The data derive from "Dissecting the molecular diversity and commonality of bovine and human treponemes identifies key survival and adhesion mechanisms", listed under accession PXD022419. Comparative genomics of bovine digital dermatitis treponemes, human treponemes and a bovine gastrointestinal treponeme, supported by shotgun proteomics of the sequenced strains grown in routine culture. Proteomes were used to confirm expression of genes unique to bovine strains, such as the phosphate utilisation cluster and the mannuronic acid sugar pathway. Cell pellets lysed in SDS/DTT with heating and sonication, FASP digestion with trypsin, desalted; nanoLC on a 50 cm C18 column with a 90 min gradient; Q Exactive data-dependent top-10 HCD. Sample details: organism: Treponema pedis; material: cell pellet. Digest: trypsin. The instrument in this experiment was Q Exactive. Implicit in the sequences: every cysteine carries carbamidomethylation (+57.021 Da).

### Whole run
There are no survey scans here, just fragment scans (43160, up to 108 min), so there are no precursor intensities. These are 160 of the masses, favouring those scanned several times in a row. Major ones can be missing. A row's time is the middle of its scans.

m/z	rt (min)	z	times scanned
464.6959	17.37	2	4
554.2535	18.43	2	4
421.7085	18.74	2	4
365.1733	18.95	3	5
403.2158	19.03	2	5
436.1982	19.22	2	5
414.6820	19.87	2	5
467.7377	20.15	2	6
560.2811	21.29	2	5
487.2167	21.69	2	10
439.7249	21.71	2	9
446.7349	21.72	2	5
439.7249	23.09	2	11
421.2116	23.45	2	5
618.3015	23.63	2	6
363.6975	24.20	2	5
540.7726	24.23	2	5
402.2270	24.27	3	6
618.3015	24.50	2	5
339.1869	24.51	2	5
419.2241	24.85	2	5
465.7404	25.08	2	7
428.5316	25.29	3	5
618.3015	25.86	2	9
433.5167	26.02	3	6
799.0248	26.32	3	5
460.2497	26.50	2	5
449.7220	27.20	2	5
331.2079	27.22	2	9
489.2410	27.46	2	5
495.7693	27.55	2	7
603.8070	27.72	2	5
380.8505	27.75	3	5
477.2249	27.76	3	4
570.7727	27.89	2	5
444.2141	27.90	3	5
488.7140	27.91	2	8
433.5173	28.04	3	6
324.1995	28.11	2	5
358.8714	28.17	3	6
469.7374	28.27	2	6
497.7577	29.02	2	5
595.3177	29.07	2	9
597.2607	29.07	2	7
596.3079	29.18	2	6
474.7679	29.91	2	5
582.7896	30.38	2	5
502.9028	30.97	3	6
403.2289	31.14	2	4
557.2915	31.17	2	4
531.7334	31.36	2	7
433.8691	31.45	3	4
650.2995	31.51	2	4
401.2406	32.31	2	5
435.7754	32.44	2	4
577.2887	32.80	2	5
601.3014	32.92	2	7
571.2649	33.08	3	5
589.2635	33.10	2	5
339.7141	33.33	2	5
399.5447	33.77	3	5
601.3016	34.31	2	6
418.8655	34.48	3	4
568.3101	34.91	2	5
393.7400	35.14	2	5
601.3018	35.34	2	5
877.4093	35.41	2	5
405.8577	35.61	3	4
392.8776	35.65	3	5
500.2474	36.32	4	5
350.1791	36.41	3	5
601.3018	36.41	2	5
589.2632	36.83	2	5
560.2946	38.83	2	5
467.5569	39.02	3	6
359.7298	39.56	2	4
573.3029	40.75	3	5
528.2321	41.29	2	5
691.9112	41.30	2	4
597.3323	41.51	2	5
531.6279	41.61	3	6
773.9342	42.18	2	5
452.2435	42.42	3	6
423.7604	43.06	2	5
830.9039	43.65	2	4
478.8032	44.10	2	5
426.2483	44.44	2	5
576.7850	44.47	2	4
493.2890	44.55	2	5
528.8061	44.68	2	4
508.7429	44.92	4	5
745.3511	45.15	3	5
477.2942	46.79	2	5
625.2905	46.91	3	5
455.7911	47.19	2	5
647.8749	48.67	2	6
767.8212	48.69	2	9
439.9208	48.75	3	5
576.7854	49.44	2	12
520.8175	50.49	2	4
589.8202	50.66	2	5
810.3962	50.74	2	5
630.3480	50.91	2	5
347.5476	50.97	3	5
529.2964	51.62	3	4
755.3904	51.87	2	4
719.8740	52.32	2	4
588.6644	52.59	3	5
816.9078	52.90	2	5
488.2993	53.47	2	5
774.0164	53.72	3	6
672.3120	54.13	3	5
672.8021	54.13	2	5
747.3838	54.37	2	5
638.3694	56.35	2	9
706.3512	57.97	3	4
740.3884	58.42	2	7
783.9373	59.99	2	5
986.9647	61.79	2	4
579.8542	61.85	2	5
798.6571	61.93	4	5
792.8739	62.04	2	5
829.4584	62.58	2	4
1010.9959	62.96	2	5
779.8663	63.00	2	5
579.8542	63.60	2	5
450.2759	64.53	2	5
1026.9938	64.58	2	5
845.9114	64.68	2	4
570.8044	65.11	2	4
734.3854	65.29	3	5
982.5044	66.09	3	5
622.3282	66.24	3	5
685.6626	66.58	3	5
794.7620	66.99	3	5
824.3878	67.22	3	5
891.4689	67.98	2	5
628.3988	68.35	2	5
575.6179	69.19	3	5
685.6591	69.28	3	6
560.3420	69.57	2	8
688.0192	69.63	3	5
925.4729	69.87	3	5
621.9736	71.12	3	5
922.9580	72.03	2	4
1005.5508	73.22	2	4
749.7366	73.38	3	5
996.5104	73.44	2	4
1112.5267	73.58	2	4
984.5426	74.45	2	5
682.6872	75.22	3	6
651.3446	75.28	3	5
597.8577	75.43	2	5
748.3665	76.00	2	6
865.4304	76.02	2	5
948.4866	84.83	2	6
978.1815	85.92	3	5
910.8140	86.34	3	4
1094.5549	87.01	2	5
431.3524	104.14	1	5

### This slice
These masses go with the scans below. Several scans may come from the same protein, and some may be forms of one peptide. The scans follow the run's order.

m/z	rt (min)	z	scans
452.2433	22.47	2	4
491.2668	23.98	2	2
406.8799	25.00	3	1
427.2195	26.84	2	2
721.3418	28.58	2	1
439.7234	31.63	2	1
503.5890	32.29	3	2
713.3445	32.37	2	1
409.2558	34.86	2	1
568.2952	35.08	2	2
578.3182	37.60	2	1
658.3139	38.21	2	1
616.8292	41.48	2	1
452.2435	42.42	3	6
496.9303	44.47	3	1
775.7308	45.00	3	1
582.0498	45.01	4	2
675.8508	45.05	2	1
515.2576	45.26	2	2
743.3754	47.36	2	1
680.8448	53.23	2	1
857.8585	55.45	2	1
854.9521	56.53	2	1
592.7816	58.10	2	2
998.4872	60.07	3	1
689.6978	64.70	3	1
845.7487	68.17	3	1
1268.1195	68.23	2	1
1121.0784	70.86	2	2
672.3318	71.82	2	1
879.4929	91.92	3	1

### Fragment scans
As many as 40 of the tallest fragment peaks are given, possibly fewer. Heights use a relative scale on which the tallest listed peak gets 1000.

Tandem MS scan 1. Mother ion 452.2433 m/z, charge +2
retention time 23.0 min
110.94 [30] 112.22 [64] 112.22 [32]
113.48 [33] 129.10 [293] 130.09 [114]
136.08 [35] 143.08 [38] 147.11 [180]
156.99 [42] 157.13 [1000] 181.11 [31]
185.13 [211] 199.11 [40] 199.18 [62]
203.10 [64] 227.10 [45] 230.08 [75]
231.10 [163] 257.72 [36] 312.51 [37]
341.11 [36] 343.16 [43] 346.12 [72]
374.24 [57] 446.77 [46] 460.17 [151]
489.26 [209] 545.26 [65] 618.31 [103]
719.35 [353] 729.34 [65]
First choice: ALTEDNIK
P(correct): 99%
Protein: prolyl oligopeptidase (TPE_0822, S5ZYW0, Treponema pedis)
What each peak is: a2+ 157.13 | y6+ 719.35 | y1-H2O+ 129.10 | b2+ 185.13 | y4+ 489.26 | y1+ 147.11 | int(TE) 231.10 | int(TEDN) 460.17 | y1-NH3+ 130.09 | y5+ 618.31 | int(DN) 230.08 | int(TED) 346.12 | int(TE-CO) 203.10 | y3+ 374.24

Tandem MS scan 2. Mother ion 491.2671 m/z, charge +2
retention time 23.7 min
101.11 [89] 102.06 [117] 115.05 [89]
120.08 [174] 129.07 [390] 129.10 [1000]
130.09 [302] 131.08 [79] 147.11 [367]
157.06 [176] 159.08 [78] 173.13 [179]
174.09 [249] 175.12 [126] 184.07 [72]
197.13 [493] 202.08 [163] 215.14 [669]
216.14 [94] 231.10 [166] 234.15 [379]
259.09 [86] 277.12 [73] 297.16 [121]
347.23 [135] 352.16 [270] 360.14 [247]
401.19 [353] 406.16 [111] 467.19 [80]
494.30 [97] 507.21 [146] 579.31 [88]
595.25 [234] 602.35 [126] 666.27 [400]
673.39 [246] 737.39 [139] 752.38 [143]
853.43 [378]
First choice: KTEEFLSK
P(correct): 99%
Protein: prolyl oligopeptidase (TPE_0822, S5ZYW0, Treponema pedis)
What each peak is: y1-H2O+ 129.10 | y2+ 234.15 | y7+ 853.43 | y1+ 147.11 | y1-NH3+ 130.09 | int(TEE) 360.14 | imm. F 120.08 | int(TEEF) 507.21 | y6+ 752.38 | y3+ 347.23 | imm. E 102.06 | int(EEF) 406.16 | y4+ 494.30 | a1+ 101.11

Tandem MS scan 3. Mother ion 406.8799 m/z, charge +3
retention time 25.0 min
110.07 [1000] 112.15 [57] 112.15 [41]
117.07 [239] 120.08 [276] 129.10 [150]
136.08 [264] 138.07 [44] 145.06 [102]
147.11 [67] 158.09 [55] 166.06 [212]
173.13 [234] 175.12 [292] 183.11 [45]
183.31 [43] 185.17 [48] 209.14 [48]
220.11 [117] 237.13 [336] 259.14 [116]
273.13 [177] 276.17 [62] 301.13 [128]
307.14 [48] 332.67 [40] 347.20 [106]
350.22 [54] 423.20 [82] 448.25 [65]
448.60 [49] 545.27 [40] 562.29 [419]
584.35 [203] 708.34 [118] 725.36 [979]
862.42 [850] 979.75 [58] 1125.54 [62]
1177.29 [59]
First choice: GSLVHYNTATR
P(correct): 99%
Protein: Uncharacterized protein (TPE_1204, S6A8E7, Treponema pedis)
What each peak is: imm. H 110.07 | y6+ 725.36 | y7+ 862.42 | y5+ 562.29 | int(VH) 237.13 | y1+ 175.12 | imm. Y 136.08 | a2+ 117.07 | y5-NH3++ 273.13 | int(HY) 301.13 | y6-NH3+ 708.34 | y2-NH3+ 259.14 | y3+ 347.20 | b2+ 145.06 | y7-NH3++ 423.20 | y4+ 448.25 | y2+ 276.17 | y1-NH3+ 158.09 | int(LVH) 350.22 | int(VH-CO) 209.14 | y5-NH3+ 545.27

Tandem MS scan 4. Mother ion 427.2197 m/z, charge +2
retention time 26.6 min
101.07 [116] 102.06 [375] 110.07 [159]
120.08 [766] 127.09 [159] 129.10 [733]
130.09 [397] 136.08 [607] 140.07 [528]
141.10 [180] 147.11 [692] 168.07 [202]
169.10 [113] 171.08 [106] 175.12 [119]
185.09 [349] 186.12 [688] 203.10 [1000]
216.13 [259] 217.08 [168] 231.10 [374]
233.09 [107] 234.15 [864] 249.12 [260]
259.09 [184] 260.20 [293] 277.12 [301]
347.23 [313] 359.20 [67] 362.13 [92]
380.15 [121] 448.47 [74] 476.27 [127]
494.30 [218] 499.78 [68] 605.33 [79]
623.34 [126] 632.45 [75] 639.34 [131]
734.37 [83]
Against scan 2, this peptide measures about 128.09 Da lighter. The peaks in common include that scan's y1+, y2+, y3+ and y4+.
First choice: TEEFLSK
P(correct): 99%
Protein: prolyl oligopeptidase (TPE_0822, S5ZYW0, Treponema pedis)
What each peak is: a2+ 203.10 | y2+ 234.15 | imm. F 120.08 | y1-H2O+ 129.10 | y1+ 147.11 | y1-NH3+ 130.09 | imm. E 102.06 | b2+ 231.10 | y3+ 347.23 | int(EF) 277.12 | int(EF-CO) 249.12 | y2-H2O+ 216.13 | y4+ 494.30 | int(EE) 259.09 | y5+ 623.34 | y6-H2O+ 734.37 | y5-H2O+ 605.33

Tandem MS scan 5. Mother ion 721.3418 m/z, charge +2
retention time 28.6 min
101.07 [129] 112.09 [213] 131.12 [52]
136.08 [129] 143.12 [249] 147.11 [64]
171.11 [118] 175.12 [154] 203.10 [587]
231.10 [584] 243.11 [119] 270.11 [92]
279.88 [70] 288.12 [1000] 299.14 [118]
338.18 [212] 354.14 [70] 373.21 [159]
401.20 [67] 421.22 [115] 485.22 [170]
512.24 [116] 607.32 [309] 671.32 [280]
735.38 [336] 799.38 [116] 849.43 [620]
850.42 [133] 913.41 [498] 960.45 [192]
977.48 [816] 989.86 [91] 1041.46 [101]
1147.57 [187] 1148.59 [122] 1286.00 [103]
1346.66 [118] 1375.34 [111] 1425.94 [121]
First choice: TEGLQNQSVM[Oxidation]YR
P(correct): 99%
Protein: prolyl oligopeptidase (TPE_0822, S5ZYW0, Treponema pedis)
What each peak is: b3+ 288.12 | y8-CH4SO+ 977.48 | y7-CH4SO+ 849.43 | a2+ 203.10 | b2+ 231.10 | y7+ 913.41 | y6-CH4SO+ 735.38 | y5-CH4SO+ 607.32 | y5+ 671.32 | int(GL-CO) 143.12 | y2+ 338.18 | y3+ 485.22 | a4+ 373.21 | y1+ 175.12 | imm. Q 101.07 | imm. Y 136.08 | int(QN) 243.11 | int(GL) 171.11 | b5-NH3+ 512.24 | y6+ 799.38 | y3-CH4SO+ 421.22 | b3-H2O+ 270.11 | b4+ 401.20

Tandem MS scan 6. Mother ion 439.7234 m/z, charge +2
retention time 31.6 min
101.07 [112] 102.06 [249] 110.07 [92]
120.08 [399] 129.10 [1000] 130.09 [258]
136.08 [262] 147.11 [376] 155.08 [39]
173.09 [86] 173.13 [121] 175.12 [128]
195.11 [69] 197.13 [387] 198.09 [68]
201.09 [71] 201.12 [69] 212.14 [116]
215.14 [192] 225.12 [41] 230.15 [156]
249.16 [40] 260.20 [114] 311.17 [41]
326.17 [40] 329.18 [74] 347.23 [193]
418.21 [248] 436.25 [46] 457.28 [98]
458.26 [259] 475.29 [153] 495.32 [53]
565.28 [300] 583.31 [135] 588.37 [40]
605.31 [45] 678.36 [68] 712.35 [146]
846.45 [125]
First choice: EALFGGER
P(correct): 75%
Protein: V-type ATP synthase subunit E (TPE_1792, S6A4A4, Treponema pedis), if the peptide is right
What each peak is: imm. F 120.08 | y5+ 565.28 | a1+ 102.06 | y4+ 418.21 | y1+ 175.12 | a2+ 173.09 | b2+ 201.09 | y6+ 678.36

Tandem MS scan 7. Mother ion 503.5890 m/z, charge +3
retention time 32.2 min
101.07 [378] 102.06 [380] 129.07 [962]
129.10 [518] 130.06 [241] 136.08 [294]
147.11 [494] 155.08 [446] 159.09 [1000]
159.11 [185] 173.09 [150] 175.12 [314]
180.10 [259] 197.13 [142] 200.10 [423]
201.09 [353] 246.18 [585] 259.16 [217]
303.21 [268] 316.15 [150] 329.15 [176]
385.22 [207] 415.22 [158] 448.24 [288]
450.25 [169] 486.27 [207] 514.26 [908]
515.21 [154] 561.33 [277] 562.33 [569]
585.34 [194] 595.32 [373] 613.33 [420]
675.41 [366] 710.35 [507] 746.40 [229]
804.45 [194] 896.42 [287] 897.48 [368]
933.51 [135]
First choice: RVEEVWDYEKR
P(correct): 99%
Protein: prolyl oligopeptidase (TPE_0822, S5ZYW0, Treponema pedis)
What each peak is: imm. W 159.09 | b4+ 514.26 | y5+ 710.35 | b5+ 613.33 | imm. E 102.06 | y4+ 595.32 | y1+ 175.12 | imm. Y 136.08 | y6+ 896.42 | y2+ 303.21 | a4+ 486.27 | b3+ 385.22 | a5+ 585.34 | y3-NH3+ 415.22

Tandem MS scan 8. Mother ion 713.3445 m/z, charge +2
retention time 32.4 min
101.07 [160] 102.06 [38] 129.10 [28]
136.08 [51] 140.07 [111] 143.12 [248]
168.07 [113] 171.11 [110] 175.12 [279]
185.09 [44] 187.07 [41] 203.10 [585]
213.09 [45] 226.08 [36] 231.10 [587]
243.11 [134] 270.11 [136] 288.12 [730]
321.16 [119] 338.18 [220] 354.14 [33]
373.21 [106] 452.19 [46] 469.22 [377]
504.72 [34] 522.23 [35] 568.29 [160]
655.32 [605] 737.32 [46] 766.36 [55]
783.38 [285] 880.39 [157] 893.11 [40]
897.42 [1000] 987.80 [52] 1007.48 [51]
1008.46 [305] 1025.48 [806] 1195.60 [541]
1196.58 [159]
Relative to scan 5, the neutral mass is about 15.99 Da lighter. The peaks in common include scan 5's b2+, b3+, y1+ and y2+. Shifted by that mass: that scan's y3+ to 469.22, y5+ to 655.32, y6+ to 783.38, y7+ to 897.42.
First choice: TEGLQNQSVMYR
P(correct): 99%
Protein: prolyl oligopeptidase (TPE_0822, S5ZYW0, Treponema pedis)
What each peak is: y7+ 897.42 | y8+ 1025.48 | b3+ 288.12 | y5+ 655.32 | b2+ 231.10 | a2+ 203.10 | y10+ 1195.60 | y3+ 469.22 | y8-NH3+ 1008.46 | y6+ 783.38 | y1+ 175.12 | int(GL-CO) 143.12 | y2+ 338.18 | imm. Q 101.07 | y4+ 568.29 | y7-NH3+ 880.39 | b3-H2O+ 270.11 | int(QN) 243.11 | y2-NH3+ 321.16 | int(GL) 171.11 | y6-NH3+ 766.36 | y8-H2O+ 1007.48 | imm. Y 136.08 | y3-NH3+ 452.19 | b2-H2O+ 213.09 | int(EG) 187.07 | imm. E 102.06

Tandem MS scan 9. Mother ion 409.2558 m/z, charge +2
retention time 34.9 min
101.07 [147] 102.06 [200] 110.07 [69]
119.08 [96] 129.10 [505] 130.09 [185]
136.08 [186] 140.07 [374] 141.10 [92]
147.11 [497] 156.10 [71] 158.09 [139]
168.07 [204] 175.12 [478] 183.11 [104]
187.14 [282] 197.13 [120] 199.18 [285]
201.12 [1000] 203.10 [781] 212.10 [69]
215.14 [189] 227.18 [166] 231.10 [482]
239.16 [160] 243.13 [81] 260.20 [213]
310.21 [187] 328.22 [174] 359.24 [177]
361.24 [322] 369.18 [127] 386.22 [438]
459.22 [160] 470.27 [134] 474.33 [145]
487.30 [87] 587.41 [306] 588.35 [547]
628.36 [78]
First choice: TELITIK
P(correct): 95%
Protein: Uncharacterized protein (TPE_1204, S6A8E7, Treponema pedis)
What each peak is: a2+ 203.10 | y1-H2O+ 129.10 | y1+ 147.11 | b2+ 231.10 | y3+ 361.24 | y5+ 587.41 | y2+ 260.20 | imm. E 102.06 | int(LIT-H2O) 310.21 | y1-NH3+ 130.09 | int(LIT) 328.22 | y4+ 474.33

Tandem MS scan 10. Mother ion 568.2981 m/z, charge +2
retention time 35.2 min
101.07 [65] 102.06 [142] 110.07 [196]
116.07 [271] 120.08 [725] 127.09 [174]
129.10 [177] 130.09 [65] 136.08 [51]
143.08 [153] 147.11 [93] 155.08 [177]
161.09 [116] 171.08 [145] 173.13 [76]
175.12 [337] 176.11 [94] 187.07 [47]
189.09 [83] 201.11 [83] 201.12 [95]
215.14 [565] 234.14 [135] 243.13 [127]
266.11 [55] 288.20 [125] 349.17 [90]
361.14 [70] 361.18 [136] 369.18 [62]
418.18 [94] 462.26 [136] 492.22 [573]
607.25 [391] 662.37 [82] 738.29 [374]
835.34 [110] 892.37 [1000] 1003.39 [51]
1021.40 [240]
First choice: STDGITVLDSK
P(correct): 90%
Protein: Uncharacterized protein (TPE_1204, S6A8E7, Treponema pedis)
What each peak is: y1-H2O+ 129.10 | b2-H2O+ 171.08 | y4+ 462.26 | y2+ 234.14 | a2+ 161.09 | y1+ 147.11 | y3+ 349.17 | b2+ 189.09 | y6+ 662.37 | b4+ 361.14 | y1-NH3+ 130.09
Probable co-eluting peptide: IEGPMDMGER [z=2] - y1+ 175.12 | b2+ 243.13 | y3+ 361.18 | y4+ 492.22 | y5+ 607.25 | y6+ 738.29 | y7+ 835.34 | y8+ 892.37

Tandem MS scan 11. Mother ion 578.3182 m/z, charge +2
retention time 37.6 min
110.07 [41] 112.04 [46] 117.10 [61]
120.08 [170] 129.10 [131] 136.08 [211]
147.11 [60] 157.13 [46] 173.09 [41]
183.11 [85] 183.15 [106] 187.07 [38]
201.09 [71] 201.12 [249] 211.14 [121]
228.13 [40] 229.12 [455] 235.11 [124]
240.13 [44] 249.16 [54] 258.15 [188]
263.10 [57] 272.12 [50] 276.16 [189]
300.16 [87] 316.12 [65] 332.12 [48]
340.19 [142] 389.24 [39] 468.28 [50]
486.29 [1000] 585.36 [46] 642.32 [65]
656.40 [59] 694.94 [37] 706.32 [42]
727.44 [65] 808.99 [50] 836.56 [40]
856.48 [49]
First choice: IDAEAAVPLEK
P(correct): 99%
Protein: V-type ATP synthase subunit E (TPE_1792, S6A4A4, Treponema pedis)
What each peak is: y4+ 486.29 | b2+ 229.12 | a2+ 201.12 | y2+ 276.16 | y2-H2O+ 258.15 | int(PLE) 340.19 | y1-H2O+ 129.10 | int(PL) 211.14 | int(PL-CO) 183.15 | b3+ 300.16 | int(AE) 201.09 | y7+ 727.44 | int(DAE) 316.12 | y1+ 147.11 | y6+ 656.40 | int(AEA) 272.12 | y4-H2O+ 468.28 | y8+ 856.48 | y5+ 585.36 | int(AE-CO) 173.09 | y3+ 389.24 | int(DA) 187.07

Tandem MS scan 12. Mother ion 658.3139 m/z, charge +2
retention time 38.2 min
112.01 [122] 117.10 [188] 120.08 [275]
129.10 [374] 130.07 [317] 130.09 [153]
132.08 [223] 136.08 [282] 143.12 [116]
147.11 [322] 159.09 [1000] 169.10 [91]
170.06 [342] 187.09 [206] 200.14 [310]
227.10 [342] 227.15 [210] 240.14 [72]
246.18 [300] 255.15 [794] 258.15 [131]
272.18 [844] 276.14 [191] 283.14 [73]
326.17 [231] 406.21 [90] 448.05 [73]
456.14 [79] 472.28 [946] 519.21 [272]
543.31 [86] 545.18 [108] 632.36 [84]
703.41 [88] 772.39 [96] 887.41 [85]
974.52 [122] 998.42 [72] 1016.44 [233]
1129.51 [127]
First choice: WLEDDNAPEVK
P(correct): 99%
Protein: prolyl oligopeptidase (TPE_0822, S5ZYW0, Treponema pedis)
What each peak is: imm. W 159.09 | y4+ 472.28 | a2+ 272.18 | y1-H2O+ 129.10 | int(PE) 227.10 | y1+ 147.11 | y2+ 246.18 | int(PEV) 326.17 | y1-NH3+ 130.09 | int(AP) 169.10 | y5+ 543.31 | y8+ 887.41

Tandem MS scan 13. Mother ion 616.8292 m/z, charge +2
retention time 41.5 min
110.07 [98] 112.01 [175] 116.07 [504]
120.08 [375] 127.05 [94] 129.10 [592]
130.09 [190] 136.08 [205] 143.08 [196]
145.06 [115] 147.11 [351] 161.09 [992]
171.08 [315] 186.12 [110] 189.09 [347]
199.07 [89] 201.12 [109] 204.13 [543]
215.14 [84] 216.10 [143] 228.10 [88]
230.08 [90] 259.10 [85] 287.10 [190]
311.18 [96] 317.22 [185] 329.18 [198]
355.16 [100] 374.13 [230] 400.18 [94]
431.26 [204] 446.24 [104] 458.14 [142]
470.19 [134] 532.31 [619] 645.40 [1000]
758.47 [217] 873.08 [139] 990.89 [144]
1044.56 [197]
First choice: TSGNDILTNLGK
P(correct): 99%
Protein: Uncharacterized protein (TPE_1204, S6A8E7, Treponema pedis)
What each peak is: y6+ 645.40 | a2+ 161.09 | y5+ 532.31 | y1-H2O+ 129.10 | y2+ 204.13 | y1+ 147.11 | b2+ 189.09 | b2-H2O+ 171.08 | int(SGND) 374.13 | y7+ 758.47 | y4+ 431.26 | int(LTN) 329.18 | y10+ 1044.56 | int(GND) 287.10 | y1-NH3+ 130.09 | y3+ 317.22 | int(TN) 216.10 | b5-NH3+ 458.14 | int(SG) 145.06 | y2-H2O+ 186.12 | int(GNDI) 400.18 | int(SG-H2O) 127.05 | int(ND) 230.08 | b3-H2O+ 228.10 | int(SGN) 259.10 | int(LT) 215.14

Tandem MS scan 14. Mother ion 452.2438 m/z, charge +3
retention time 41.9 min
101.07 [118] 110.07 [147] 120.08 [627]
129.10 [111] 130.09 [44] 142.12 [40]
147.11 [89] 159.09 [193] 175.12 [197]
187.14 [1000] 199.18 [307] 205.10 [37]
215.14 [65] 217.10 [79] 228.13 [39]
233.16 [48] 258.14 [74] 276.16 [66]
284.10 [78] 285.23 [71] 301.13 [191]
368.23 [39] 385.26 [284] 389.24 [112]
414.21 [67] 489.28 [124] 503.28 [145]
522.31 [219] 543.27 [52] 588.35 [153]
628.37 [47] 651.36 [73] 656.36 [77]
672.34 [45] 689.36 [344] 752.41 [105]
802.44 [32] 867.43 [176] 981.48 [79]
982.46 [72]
First choice: LIFNDTEHPLR
P(correct): 99%
Protein: prolyl oligopeptidase (TPE_0822, S5ZYW0, Treponema pedis)
What each peak is: imm. F 120.08 | a2+ 199.18 | y3+ 385.26 | y4+ 522.31 | y1+ 175.12 | y7+ 867.43 | imm. H 110.07 | y6+ 752.41 | y8+ 981.48 | y5+ 651.36 | y3-NH3+ 368.23

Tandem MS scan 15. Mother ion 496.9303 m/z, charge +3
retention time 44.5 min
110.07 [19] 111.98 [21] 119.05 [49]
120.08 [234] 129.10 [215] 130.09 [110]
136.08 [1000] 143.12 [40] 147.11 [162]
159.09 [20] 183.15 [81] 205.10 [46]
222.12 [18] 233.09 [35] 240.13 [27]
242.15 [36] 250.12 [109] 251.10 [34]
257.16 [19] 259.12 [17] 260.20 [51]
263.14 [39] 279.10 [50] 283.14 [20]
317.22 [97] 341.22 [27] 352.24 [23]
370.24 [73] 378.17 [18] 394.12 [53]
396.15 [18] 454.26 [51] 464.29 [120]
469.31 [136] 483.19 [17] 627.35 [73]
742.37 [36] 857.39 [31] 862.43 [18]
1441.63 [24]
First choice: KQIVYDDYFGIK
P(correct): 99%
Protein: prolyl oligopeptidase (TPE_0822, S5ZYW0, Treponema pedis)
What each peak is: imm. Y 136.08 | imm. F 120.08 | y1-H2O+ 129.10 | y1+ 147.11 | b4+ 469.31 | y4+ 464.29 | y1-NH3+ 130.09 | y3+ 317.22 | b3+ 370.24 | y5+ 627.35 | int(YDD) 394.12 | y2+ 260.20 | int(YD) 279.10 | int(FG) 205.10 | int(VY) 263.14 | y6+ 742.37 | int(QI) 242.15 | int(YD-CO) 251.10 | y7+ 857.39 | int(QIV) 341.22 | b2-NH3+ 240.13 | b3-H2O+ 352.24 | b2+ 257.16 | b7+ 862.43 | int(DYFG) 483.19

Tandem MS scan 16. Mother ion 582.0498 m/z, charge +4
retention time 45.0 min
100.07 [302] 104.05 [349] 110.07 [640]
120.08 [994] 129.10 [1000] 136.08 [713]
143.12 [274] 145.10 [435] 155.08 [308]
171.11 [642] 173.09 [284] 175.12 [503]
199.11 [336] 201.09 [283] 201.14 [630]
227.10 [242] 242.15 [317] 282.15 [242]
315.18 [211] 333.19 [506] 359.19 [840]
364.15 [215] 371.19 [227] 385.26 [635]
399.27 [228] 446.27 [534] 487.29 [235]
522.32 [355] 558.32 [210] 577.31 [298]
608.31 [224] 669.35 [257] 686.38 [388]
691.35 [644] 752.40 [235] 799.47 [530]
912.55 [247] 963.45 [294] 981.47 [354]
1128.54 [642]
Against scan 14, the neutral mass is about 970.46 Da heavier. The peaks in common include scan 14's y1+, y3+, y4+, y6+ and y8+.
First choice: LGTPETEDKLIFNDTEHPLR
P(correct): 90%
Protein: prolyl oligopeptidase (TPE_0822, S5ZYW0, Treponema pedis)
What each peak is: imm. F 120.08 | b2+ 171.11 | y9+ 1128.54 | imm. H 110.07 | y3+ 385.26 | y1+ 175.12 | y4+ 522.32 | y8+ 981.47 | y8-H2O+ 963.45 | a2+ 143.12 | y11-NH3++ 669.35 | y6+ 752.40

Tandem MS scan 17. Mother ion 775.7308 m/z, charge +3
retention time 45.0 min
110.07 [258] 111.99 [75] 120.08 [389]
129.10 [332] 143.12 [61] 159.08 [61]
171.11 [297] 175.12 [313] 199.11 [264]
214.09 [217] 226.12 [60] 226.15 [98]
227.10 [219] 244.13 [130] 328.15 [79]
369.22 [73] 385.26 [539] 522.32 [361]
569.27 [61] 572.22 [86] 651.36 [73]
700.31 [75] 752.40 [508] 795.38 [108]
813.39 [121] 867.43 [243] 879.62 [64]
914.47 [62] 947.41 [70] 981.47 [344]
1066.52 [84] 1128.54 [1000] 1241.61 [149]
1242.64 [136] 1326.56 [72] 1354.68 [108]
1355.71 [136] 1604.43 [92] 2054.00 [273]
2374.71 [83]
The same neutral mass as scan 16, in a different charge state and at about the same time. The peaks in common include scan 16's b2+, y1+, y3+, y4+, y6+, y8+ and y9+.
First choice: LGTPETEDKLIFNDTEHPLR
P(correct): 99%
Protein: prolyl oligopeptidase (TPE_0822, S5ZYW0, Treponema pedis)
What each peak is: y9+ 1128.54 | y3+ 385.26 | y6+ 752.40 | imm. F 120.08 | y4+ 522.32 | y8+ 981.47 | y1+ 175.12 | b2+ 171.11 | y17+ 2054.00 | int(TP) 199.11 | imm. H 110.07 | y7+ 867.43 | int(PE) 227.10 | y10+ 1241.61 | int(DK) 244.13 | int(PETED) 572.22 | int(TPE) 328.15 | y5+ 651.36 | y15++ 914.47 | int(GT) 159.08 | a2+ 143.12

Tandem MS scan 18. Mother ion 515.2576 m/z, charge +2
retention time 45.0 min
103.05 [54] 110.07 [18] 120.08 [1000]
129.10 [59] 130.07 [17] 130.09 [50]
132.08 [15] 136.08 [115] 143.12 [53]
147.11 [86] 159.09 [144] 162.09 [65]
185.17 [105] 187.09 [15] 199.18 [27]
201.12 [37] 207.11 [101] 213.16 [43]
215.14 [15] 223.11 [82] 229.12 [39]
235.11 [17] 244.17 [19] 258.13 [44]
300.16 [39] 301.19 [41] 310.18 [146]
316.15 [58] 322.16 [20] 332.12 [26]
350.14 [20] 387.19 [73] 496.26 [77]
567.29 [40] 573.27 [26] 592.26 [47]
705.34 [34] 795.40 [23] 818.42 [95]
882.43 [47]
First choice: FSDIAWYK
P(correct): 99%
Protein: prolyl oligopeptidase (TPE_0822, S5ZYW0, Treponema pedis)
What each peak is: imm. F 120.08 | y2+ 310.18 | imm. W 159.09 | imm. Y 136.08 | a2+ 207.11 | y1+ 147.11 | y3+ 496.26 | int(SDIA) 387.19 | y1-H2O+ 129.10 | int(SDI) 316.15 | y1-NH3+ 130.09 | y7+ 882.43 | int(AW) 258.13 | y4+ 567.29 | int(DIA) 300.16 | int(DI) 229.12 | int(DI-CO) 201.12 | b3-H2O+ 332.12 | y6+ 795.40 | b3+ 350.14 | b2+ 235.11
Probable co-eluting peptide: VIILCMGPK [z=2] - b2+ 213.16 | y2+ 244.17 | y3+ 301.19 | y5+ 592.26 | y6+ 705.34 | y7+ 818.42

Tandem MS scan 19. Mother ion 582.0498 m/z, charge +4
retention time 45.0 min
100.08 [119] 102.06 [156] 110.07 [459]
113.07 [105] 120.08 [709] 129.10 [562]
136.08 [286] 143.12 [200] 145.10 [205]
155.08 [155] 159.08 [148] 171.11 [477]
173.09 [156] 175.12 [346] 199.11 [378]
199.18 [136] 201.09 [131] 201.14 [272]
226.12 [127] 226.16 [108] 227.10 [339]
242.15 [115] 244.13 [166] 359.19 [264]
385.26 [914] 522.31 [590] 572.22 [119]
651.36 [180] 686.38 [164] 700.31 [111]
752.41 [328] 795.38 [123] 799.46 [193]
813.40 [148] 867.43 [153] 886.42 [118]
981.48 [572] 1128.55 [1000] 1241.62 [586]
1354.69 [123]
The same precursor as scan 16 and at about the same time. Shared peaks include scan 16's b2+, y1+, y3+, y4+, y6+, y8+ and y9+.
First choice: LGTPETEDKLIFNDTEHPLR
P(correct): 99%
Protein: prolyl oligopeptidase (TPE_0822, S5ZYW0, Treponema pedis)
What each peak is: y9+ 1128.55 | y3+ 385.26 | imm. F 120.08 | y4+ 522.31 | y10+ 1241.62 | y8+ 981.48 | b2+ 171.11 | imm. H 110.07 | int(TP) 199.11 | y1+ 175.12 | int(PE) 227.10 | y6+ 752.41 | a2+ 143.12 | y5+ 651.36 | int(DK) 244.13 | imm. E 102.06 | y7+ 867.43 | int(GT) 159.08 | int(PETED) 572.22 | int(PETEDK) 700.31

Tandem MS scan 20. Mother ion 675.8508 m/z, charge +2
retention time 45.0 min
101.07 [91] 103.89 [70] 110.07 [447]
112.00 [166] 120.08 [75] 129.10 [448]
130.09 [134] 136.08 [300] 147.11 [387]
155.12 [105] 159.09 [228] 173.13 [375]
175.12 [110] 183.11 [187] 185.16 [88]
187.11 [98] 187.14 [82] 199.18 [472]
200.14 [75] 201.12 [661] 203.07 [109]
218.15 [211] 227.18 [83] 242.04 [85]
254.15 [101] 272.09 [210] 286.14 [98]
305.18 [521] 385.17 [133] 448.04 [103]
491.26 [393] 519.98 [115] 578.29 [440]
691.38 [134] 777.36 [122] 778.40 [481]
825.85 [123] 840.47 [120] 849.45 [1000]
First choice: LSDSVASLSWSAK
P(correct): 99%
Protein: Uncharacterized protein (TPE_1204, S6A8E7, Treponema pedis)
What each peak is: y8+ 849.45 | b2+ 201.12 | y3+ 305.18 | y7+ 778.40 | y1-H2O+ 129.10 | y5+ 578.29 | y4+ 491.26 | y1+ 147.11 | a2+ 173.13 | imm. W 159.09 | y2+ 218.15 | b2-H2O+ 183.11 | y1-NH3+ 130.09 | y6+ 691.38 | b4-H2O+ 385.17 | int(SD) 203.07 | int(SV) 187.11 | y2-H2O+ 200.14

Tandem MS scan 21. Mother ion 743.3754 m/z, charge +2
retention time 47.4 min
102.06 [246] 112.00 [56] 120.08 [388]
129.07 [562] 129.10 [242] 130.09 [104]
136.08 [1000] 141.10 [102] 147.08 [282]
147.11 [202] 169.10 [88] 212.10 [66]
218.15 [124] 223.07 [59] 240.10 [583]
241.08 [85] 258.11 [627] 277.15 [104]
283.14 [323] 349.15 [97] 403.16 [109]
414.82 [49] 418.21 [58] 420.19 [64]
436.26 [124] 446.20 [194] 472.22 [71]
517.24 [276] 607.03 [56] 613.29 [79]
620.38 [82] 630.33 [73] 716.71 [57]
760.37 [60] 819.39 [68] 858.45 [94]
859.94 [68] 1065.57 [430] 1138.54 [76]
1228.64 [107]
First choice: EQYPANYAIFAAK
P(correct): 99%
Protein: Uncharacterized protein (TPE_1204, S6A8E7, Treponema pedis)
What each peak is: imm. Y 136.08 | b2+ 258.11 | b2-H2O+ 240.10 | y10+ 1065.57 | imm. F 120.08 | int(PAN) 283.14 | int(PANYA) 517.24 | a1+ 102.06 | y1-H2O+ 129.10 | y1+ 147.11 | int(YPAN) 446.20 | y4+ 436.26 | y2+ 218.15 | b3-H2O+ 403.16 | y11+ 1228.64 | y1-NH3+ 130.09 | int(PA-CO) 141.10 | int(ANY) 349.15 | int(PA) 169.10 | b2-NH3+ 241.08 | y6+ 620.38 | int(PANYAI) 630.33 | int(ANYA) 420.19

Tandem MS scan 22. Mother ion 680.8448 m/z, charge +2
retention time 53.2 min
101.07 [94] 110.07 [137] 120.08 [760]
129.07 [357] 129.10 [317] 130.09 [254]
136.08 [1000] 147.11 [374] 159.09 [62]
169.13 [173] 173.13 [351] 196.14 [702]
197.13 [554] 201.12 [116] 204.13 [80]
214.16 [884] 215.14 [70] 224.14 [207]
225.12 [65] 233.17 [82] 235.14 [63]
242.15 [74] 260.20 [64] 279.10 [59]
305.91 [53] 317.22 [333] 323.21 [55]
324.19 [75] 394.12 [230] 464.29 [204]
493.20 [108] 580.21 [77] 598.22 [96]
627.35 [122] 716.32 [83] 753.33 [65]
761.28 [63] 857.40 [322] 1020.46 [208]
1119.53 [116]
Relative to scan 15, this peptide measures about 128.09 Da lighter. The peaks in common include that scan's y1+, y2+, y3+, y4+, y5+ and y7+. Moved by the same mass: that scan's b3+ to 242.15 (b2+ here).
First choice: QIVYDDYFGIK
P(correct): 99%
Protein: prolyl oligopeptidase (TPE_0822, S5ZYW0, Treponema pedis)
What each peak is: imm. Y 136.08 | a2+ 214.16 | imm. F 120.08 | y1+ 147.11 | y3+ 317.22 | y7+ 857.40 | y1-H2O+ 129.10 | y1-NH3+ 130.09 | int(YDD) 394.12 | y8+ 1020.46 | b2-H2O+ 224.14 | y4+ 464.29 | y5+ 627.35 | y9+ 1119.53 | a1+ 101.07 | b6-H2O+ 716.32 | b3-NH3+ 324.19 | b2+ 242.15 | b2-NH3+ 225.12 | y2+ 260.20 | int(YD) 279.10 | b3-H2O+ 323.21

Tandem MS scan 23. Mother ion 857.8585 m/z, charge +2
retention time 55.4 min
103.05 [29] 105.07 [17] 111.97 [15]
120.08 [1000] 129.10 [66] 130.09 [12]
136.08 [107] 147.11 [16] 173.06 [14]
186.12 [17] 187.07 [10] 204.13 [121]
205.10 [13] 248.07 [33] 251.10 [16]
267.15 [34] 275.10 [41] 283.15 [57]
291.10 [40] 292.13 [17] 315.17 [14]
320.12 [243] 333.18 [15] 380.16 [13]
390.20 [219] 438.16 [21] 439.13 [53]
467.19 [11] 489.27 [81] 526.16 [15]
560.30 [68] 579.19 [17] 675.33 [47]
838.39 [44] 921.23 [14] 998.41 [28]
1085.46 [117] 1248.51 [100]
First choice: DGFFYSCYDAVGEGK
P(correct): 99%
Protein: prolyl oligopeptidase (TPE_0822, S5ZYW0, Treponema pedis)
What each peak is: imm. F 120.08 | b3+ 320.12 | y4+ 390.20 | y2+ 204.13 | y10+ 1085.46 | imm. Y 136.08 | y11+ 1248.51 | y5+ 489.27 | y6+ 560.30 | y1-H2O+ 129.10 | int(CYD) 439.13 | y7+ 675.33 | y8+ 838.39 | int(SC) 248.07 | y2-H2O+ 186.12 | a3+ 292.13 | int(YS) 251.10 | y1+ 147.11 | y3+ 333.18 | int(SCYD) 526.16 | y3-H2O+ 315.17 | b2+ 173.06 | int(GF) 205.10 | y1-NH3+ 130.09 | b4+ 467.19 | int(DA) 187.07

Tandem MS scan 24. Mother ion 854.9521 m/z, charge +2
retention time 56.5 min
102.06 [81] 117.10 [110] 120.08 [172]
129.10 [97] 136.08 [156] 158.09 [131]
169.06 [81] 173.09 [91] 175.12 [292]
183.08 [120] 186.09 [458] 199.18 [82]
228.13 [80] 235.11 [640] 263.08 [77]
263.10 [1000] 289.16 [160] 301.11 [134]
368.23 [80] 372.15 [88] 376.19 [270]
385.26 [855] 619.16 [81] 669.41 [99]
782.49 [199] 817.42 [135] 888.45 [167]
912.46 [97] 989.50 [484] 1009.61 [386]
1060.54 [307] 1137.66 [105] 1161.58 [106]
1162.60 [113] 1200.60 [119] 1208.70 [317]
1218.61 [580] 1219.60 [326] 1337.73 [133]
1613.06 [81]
First choice: NADAEAQNILNAVPLR
P(correct): 99%
Protein: V-type ATP synthase subunit E (TPE_1792, S6A4A4, Treponema pedis)
What each peak is: y3+ 385.26 | b2+ 186.09 | y9+ 1009.61 | y11+ 1208.70 | y1+ 175.12 | y7+ 782.49 | b3+ 301.11 | y12+ 1337.73 | a2+ 158.09 | y10+ 1137.66 | y6+ 669.41 | b4+ 372.15 | b2-NH3+ 169.06 | imm. E 102.06 | y3-NH3+ 368.23
Probable co-eluting peptide: DFLLGTATASAQIEGGR [z=2] - b2+ 263.10 | y3+ 289.16 | b3+ 376.19 | y8+ 817.42 | y9+ 888.45 | y10+ 989.50 | y11+ 1060.54 | y12+ 1161.58 | y13+ 1218.61

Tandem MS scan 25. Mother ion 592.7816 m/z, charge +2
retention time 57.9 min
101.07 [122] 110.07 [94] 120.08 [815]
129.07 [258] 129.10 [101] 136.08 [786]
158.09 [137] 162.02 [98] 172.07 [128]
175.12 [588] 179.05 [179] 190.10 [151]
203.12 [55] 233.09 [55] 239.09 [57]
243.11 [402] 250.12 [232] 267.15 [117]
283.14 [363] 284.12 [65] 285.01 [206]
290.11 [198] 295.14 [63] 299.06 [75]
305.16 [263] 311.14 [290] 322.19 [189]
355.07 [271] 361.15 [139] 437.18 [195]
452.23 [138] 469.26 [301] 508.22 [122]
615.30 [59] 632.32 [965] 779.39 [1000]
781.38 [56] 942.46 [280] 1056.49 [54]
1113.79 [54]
First choice: AGNYFYFFR
P(correct): 99%
Protein: prolyl oligopeptidase (TPE_0822, S5ZYW0, Treponema pedis)
What each peak is: y5+ 779.39 | y4+ 632.32 | imm. F 120.08 | imm. Y 136.08 | y1+ 175.12 | b3+ 243.11 | int(YF-CO) 283.14 | y3+ 469.26 | int(YF) 311.14 | y6+ 942.46 | y2-NH3+ 305.16 | b2+ 129.07 | y2+ 322.19 | y3-NH3+ 452.23 | y1-NH3+ 158.09 | int(GN) 172.07 | a2+ 101.07 | int(FF-CO) 267.15 | int(FF) 295.14 | y4-NH3+ 615.30 | y7+ 1056.49

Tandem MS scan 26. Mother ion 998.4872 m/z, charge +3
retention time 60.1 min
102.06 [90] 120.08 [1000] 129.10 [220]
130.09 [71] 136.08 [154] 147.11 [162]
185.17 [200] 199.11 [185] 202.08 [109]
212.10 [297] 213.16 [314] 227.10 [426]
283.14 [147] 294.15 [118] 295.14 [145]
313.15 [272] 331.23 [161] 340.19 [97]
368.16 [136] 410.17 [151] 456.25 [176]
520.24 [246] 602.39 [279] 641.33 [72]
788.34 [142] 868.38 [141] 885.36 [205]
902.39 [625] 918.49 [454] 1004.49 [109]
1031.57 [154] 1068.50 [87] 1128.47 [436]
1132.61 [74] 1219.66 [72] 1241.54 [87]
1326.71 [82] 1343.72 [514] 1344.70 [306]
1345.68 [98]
First choice: NSEKAEENPELFFDPNTLSNDGTIALK
P(correct): 90%
Protein: prolyl oligopeptidase (TPE_0822, S5ZYW0, Treponema pedis)
What each peak is: imm. F 120.08 | b8+ 902.39 | y13+ 1343.72 | y9+ 918.49 | b10+ 1128.47 | int(PE) 227.10 | int(NP) 212.10 | y6+ 602.39 | int(PNT) 313.15 | y1-H2O+ 129.10 | b8-NH3+ 885.36 | int(PE-CO) 199.11 | y1+ 147.11 | y3+ 331.23 | y10+ 1031.57 | int(FFD) 410.17 | int(FF) 295.14 | b7+ 788.34 | b2+ 202.08 | int(PEL) 340.19 | imm. E 102.06 | b11+ 1241.54 | y13-NH3+ 1326.71 | y11+ 1132.61 | y1-NH3+ 130.09

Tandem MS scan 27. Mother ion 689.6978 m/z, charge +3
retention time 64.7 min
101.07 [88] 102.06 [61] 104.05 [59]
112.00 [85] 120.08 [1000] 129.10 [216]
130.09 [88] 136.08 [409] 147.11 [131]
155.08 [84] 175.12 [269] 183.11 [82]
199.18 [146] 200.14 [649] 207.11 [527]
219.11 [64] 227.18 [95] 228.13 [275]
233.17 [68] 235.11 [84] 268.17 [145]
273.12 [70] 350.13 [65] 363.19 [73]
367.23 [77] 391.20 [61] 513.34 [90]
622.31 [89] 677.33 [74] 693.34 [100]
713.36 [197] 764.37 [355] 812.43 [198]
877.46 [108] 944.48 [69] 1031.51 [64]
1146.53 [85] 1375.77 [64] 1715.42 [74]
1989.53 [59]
First choice: NIYSQAPGIVFLAATASSEK
P(correct): 99%
Protein: Uncharacterized protein (TPE_1204, S6A8E7, Treponema pedis)
What each peak is: imm. F 120.08 | a2+ 200.14 | imm. Y 136.08 | y8+ 764.37 | b2+ 228.13 | y1-H2O+ 129.10 | int(PGI) 268.17 | y1+ 147.11 | y9+ 877.46 | y7+ 693.34 | y6+ 622.31 | y1-NH3+ 130.09 | imm. Q 101.07 | int(PG) 155.08 | int(PGIV) 367.23 | b6+ 677.33 | y3+ 363.19 | b9+ 944.48 | b3+ 391.20 | imm. E 102.06

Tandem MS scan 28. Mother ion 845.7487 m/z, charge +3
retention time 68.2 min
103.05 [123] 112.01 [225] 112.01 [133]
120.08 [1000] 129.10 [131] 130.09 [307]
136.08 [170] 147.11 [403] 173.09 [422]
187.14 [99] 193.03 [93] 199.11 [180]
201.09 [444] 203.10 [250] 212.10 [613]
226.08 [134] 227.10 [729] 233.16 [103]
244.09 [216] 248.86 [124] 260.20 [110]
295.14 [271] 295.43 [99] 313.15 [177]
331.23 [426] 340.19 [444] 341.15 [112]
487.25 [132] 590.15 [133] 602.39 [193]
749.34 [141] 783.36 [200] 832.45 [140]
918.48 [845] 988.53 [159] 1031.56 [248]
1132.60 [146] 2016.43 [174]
Relative to scan 26, this peptide measures about 458.22 Da lighter. Recurring here: scan 26's y1+, y3+, y6+, y9+, y10+ and y11+.
First choice: AEENPELFFDPNTLSNDGTIALK
P(correct): 90%
Protein: prolyl oligopeptidase (TPE_0822, S5ZYW0, Treponema pedis)
What each peak is: imm. F 120.08 | y9+ 918.48 | int(PE) 227.10 | int(NP) 212.10 | int(PEL) 340.19 | b2+ 201.09 | y3+ 331.23 | a2+ 173.09 | y1+ 147.11 | y1-NH3+ 130.09 | int(PNT-H2O) 295.14 | y10+ 1031.56 | int(EN) 244.09 | b7+ 783.36 | y6+ 602.39 | int(PE-CO) 199.11 | int(PNT) 313.15 | y11+ 1132.60 | int(EN-H2O) 226.08 | y1-H2O+ 129.10 | int(ENP) 341.15 | y2+ 260.20

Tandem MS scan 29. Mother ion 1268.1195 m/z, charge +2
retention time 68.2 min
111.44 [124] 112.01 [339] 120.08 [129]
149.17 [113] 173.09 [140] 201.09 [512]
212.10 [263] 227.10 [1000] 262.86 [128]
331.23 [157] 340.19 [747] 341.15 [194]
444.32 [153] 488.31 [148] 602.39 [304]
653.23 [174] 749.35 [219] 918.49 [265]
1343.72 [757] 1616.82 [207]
Same neutral mass as scan 28, at another charge and at about the same time. Shared peaks include scan 28's b2+, y3+, y6+ and y9+.
First choice: AEENPELFFDPNTLSNDGTIALK
P(correct): 90%
Protein: prolyl oligopeptidase (TPE_0822, S5ZYW0, Treponema pedis)
What each peak is: int(PE) 227.10 | y13+ 1343.72 | int(PEL) 340.19 | b2+ 201.09 | y6+ 602.39 | y9+ 918.49 | int(NP) 212.10 | int(PELFFD) 749.35 | int(ENP) 341.15 | y3+ 331.23 | y4+ 444.32 | a2+ 173.09 | imm. F 120.08

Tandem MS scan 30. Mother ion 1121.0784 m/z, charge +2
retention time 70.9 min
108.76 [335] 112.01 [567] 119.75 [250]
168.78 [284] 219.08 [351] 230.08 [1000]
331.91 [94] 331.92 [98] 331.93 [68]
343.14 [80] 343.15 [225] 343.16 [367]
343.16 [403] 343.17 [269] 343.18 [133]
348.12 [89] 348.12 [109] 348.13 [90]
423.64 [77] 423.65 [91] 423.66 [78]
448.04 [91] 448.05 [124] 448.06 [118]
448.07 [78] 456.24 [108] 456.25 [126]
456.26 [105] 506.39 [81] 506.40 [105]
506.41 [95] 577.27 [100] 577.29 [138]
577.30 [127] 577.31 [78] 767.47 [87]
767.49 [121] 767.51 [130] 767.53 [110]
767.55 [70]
First choice: DNILYVESFNGVSLINSATGK
P(correct): 40%
Protein: Uncharacterized protein (TPE_1204, S6A8E7, Treponema pedis), if the peptide is right
What each peak is: b2+ 230.08 | b3+ 343.16 | y6+ 577.30 | b4+ 456.25

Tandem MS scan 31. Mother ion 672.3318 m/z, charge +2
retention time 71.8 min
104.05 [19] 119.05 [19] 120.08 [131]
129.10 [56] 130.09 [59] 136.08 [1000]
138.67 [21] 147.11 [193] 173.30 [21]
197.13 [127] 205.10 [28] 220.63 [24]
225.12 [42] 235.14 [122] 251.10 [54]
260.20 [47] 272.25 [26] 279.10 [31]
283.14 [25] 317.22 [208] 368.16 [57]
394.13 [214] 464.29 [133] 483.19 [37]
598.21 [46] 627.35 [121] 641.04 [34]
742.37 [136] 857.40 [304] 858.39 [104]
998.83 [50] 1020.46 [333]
Against scan 22, this peptide measures about 17.03 Da lighter. The peaks in common include that scan's y1+, y2+, y3+, y4+, y5+, y7+ and y8+. Moved by the same mass: that scan's b2+ to 225.12.
First choice: [Gln->pyro-Glu]-QIVYDDYFGIK
P(correct): 99%
Protein: prolyl oligopeptidase (TPE_0822, S5ZYW0, Treponema pedis)
What each peak is: imm. Y 136.08 | y8+ 1020.46 | y7+ 857.40 | int(YDD) 394.13 | y3+ 317.22 | y1+ 147.11 | y6+ 742.37 | y4+ 464.29 | imm. F 120.08 | a2+ 197.13 | y5+ 627.35 | y1-NH3+ 130.09 | int(YFG) 368.16 | y1-H2O+ 129.10 | int(YD-CO) 251.10 | y2+ 260.20 | b2+ 225.12 | int(DYFG) 483.19 | int(YD) 279.10 | int(FG) 205.10

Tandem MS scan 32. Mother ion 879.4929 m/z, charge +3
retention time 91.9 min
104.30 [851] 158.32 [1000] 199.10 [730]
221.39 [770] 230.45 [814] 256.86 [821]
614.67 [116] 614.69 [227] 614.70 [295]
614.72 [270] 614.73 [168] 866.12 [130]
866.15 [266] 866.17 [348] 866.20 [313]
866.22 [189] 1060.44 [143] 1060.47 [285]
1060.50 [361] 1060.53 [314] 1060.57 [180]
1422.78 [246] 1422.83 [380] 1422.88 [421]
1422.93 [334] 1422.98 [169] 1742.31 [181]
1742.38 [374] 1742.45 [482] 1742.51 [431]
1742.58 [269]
First choice: unknown

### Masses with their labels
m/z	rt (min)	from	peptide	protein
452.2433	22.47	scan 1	ALTEDNIK	prolyl oligopeptidase (S5ZYW0)
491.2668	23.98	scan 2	KTEEFLSK	prolyl oligopeptidase (S5ZYW0)
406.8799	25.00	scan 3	GSLVHYNTATR	Uncharacterized protein (S6A8E7)
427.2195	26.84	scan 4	TEEFLSK	prolyl oligopeptidase (S5ZYW0)
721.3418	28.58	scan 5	TEGLQNQSVM[Oxidation]YR	prolyl oligopeptidase (S5ZYW0)
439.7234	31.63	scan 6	EALFGGER (uncertain)	V-type ATP synthase subunit E (S6A4A4), if the peptide is right
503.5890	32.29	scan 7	RVEEVWDYEKR	prolyl oligopeptidase (S5ZYW0)
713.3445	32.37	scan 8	TEGLQNQSVMYR	prolyl oligopeptidase (S5ZYW0)
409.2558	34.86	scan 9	TELITIK	Uncharacterized protein (S6A8E7)
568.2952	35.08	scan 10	STDGITVLDSK	Uncharacterized protein (S6A8E7)
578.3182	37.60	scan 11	IDAEAAVPLEK	V-type ATP synthase subunit E (S6A4A4)
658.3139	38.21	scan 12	WLEDDNAPEVK	prolyl oligopeptidase (S5ZYW0)
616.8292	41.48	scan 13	TSGNDILTNLGK	Uncharacterized protein (S6A8E7)
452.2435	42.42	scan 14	LIFNDTEHPLR	prolyl oligopeptidase (S5ZYW0)
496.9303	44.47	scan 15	KQIVYDDYFGIK	prolyl oligopeptidase (S5ZYW0)
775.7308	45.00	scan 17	LGTPETEDKLIFNDTEHPLR	prolyl oligopeptidase (S5ZYW0)
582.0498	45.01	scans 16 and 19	LGTPETEDKLIFNDTEHPLR	prolyl oligopeptidase (S5ZYW0)
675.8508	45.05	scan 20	LSDSVASLSWSAK	Uncharacterized protein (S6A8E7)
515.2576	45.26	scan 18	FSDIAWYK	prolyl oligopeptidase (S5ZYW0)
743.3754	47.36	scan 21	EQYPANYAIFAAK	Uncharacterized protein (S6A8E7)
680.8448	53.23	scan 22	QIVYDDYFGIK	prolyl oligopeptidase (S5ZYW0)
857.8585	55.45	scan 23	DGFFYSCYDAVGEGK	prolyl oligopeptidase (S5ZYW0)
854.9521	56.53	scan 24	NADAEAQNILNAVPLR	V-type ATP synthase subunit E (S6A4A4)
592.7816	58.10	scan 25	AGNYFYFFR	prolyl oligopeptidase (S5ZYW0)
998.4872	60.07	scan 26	NSEKAEENPELFFDPNTLSNDGTIALK	prolyl oligopeptidase (S5ZYW0)
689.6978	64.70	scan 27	NIYSQAPGIVFLAATASSEK	Uncharacterized protein (S6A8E7)
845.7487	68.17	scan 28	AEENPELFFDPNTLSNDGTIALK	prolyl oligopeptidase (S5ZYW0)
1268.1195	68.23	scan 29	AEENPELFFDPNTLSNDGTIALK	prolyl oligopeptidase (S5ZYW0)
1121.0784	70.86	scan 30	DNILYVESFNGVSLINSATGK (only a guess)	Uncharacterized protein (S6A8E7), if the peptide is right
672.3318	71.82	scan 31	[Gln->pyro-Glu]-QIVYDDYFGIK	prolyl oligopeptidase (S5ZYW0)
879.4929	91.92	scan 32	unknown	-

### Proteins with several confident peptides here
- Scans 1, 2, 4, 5, 7, 8, 12, 14, 15, 16, 17, 18, 19, 22, 23, 25, 26, 28, 29 and 31: 15 peptides of prolyl oligopeptidase (TPE_0822, S5ZYW0, Treponema pedis). These scans cover residues 5-16, 23-33, 42-49, 59-69, 75-95, 98-124, 158-165, 169-191 and 207-226 of its 687 residues.
- Scans 3, 9, 10, 13, 20, 21 and 27: 7 peptides of Uncharacterized protein (TPE_1204, S6A8E7, Treponema pedis). These scans cover residues 259-271, 281-291, 296-315, 378-390, 659-665 and 693-715 of its 766 residues. Scan 30 may belong here too.
- Scans 11 and 24: 2 peptides of V-type ATP synthase subunit E (TPE_1792, S6A4A4, Treponema pedis). These scans cover residues 28-43 and 64-74 of its 209 residues. Scan 6 may belong here too.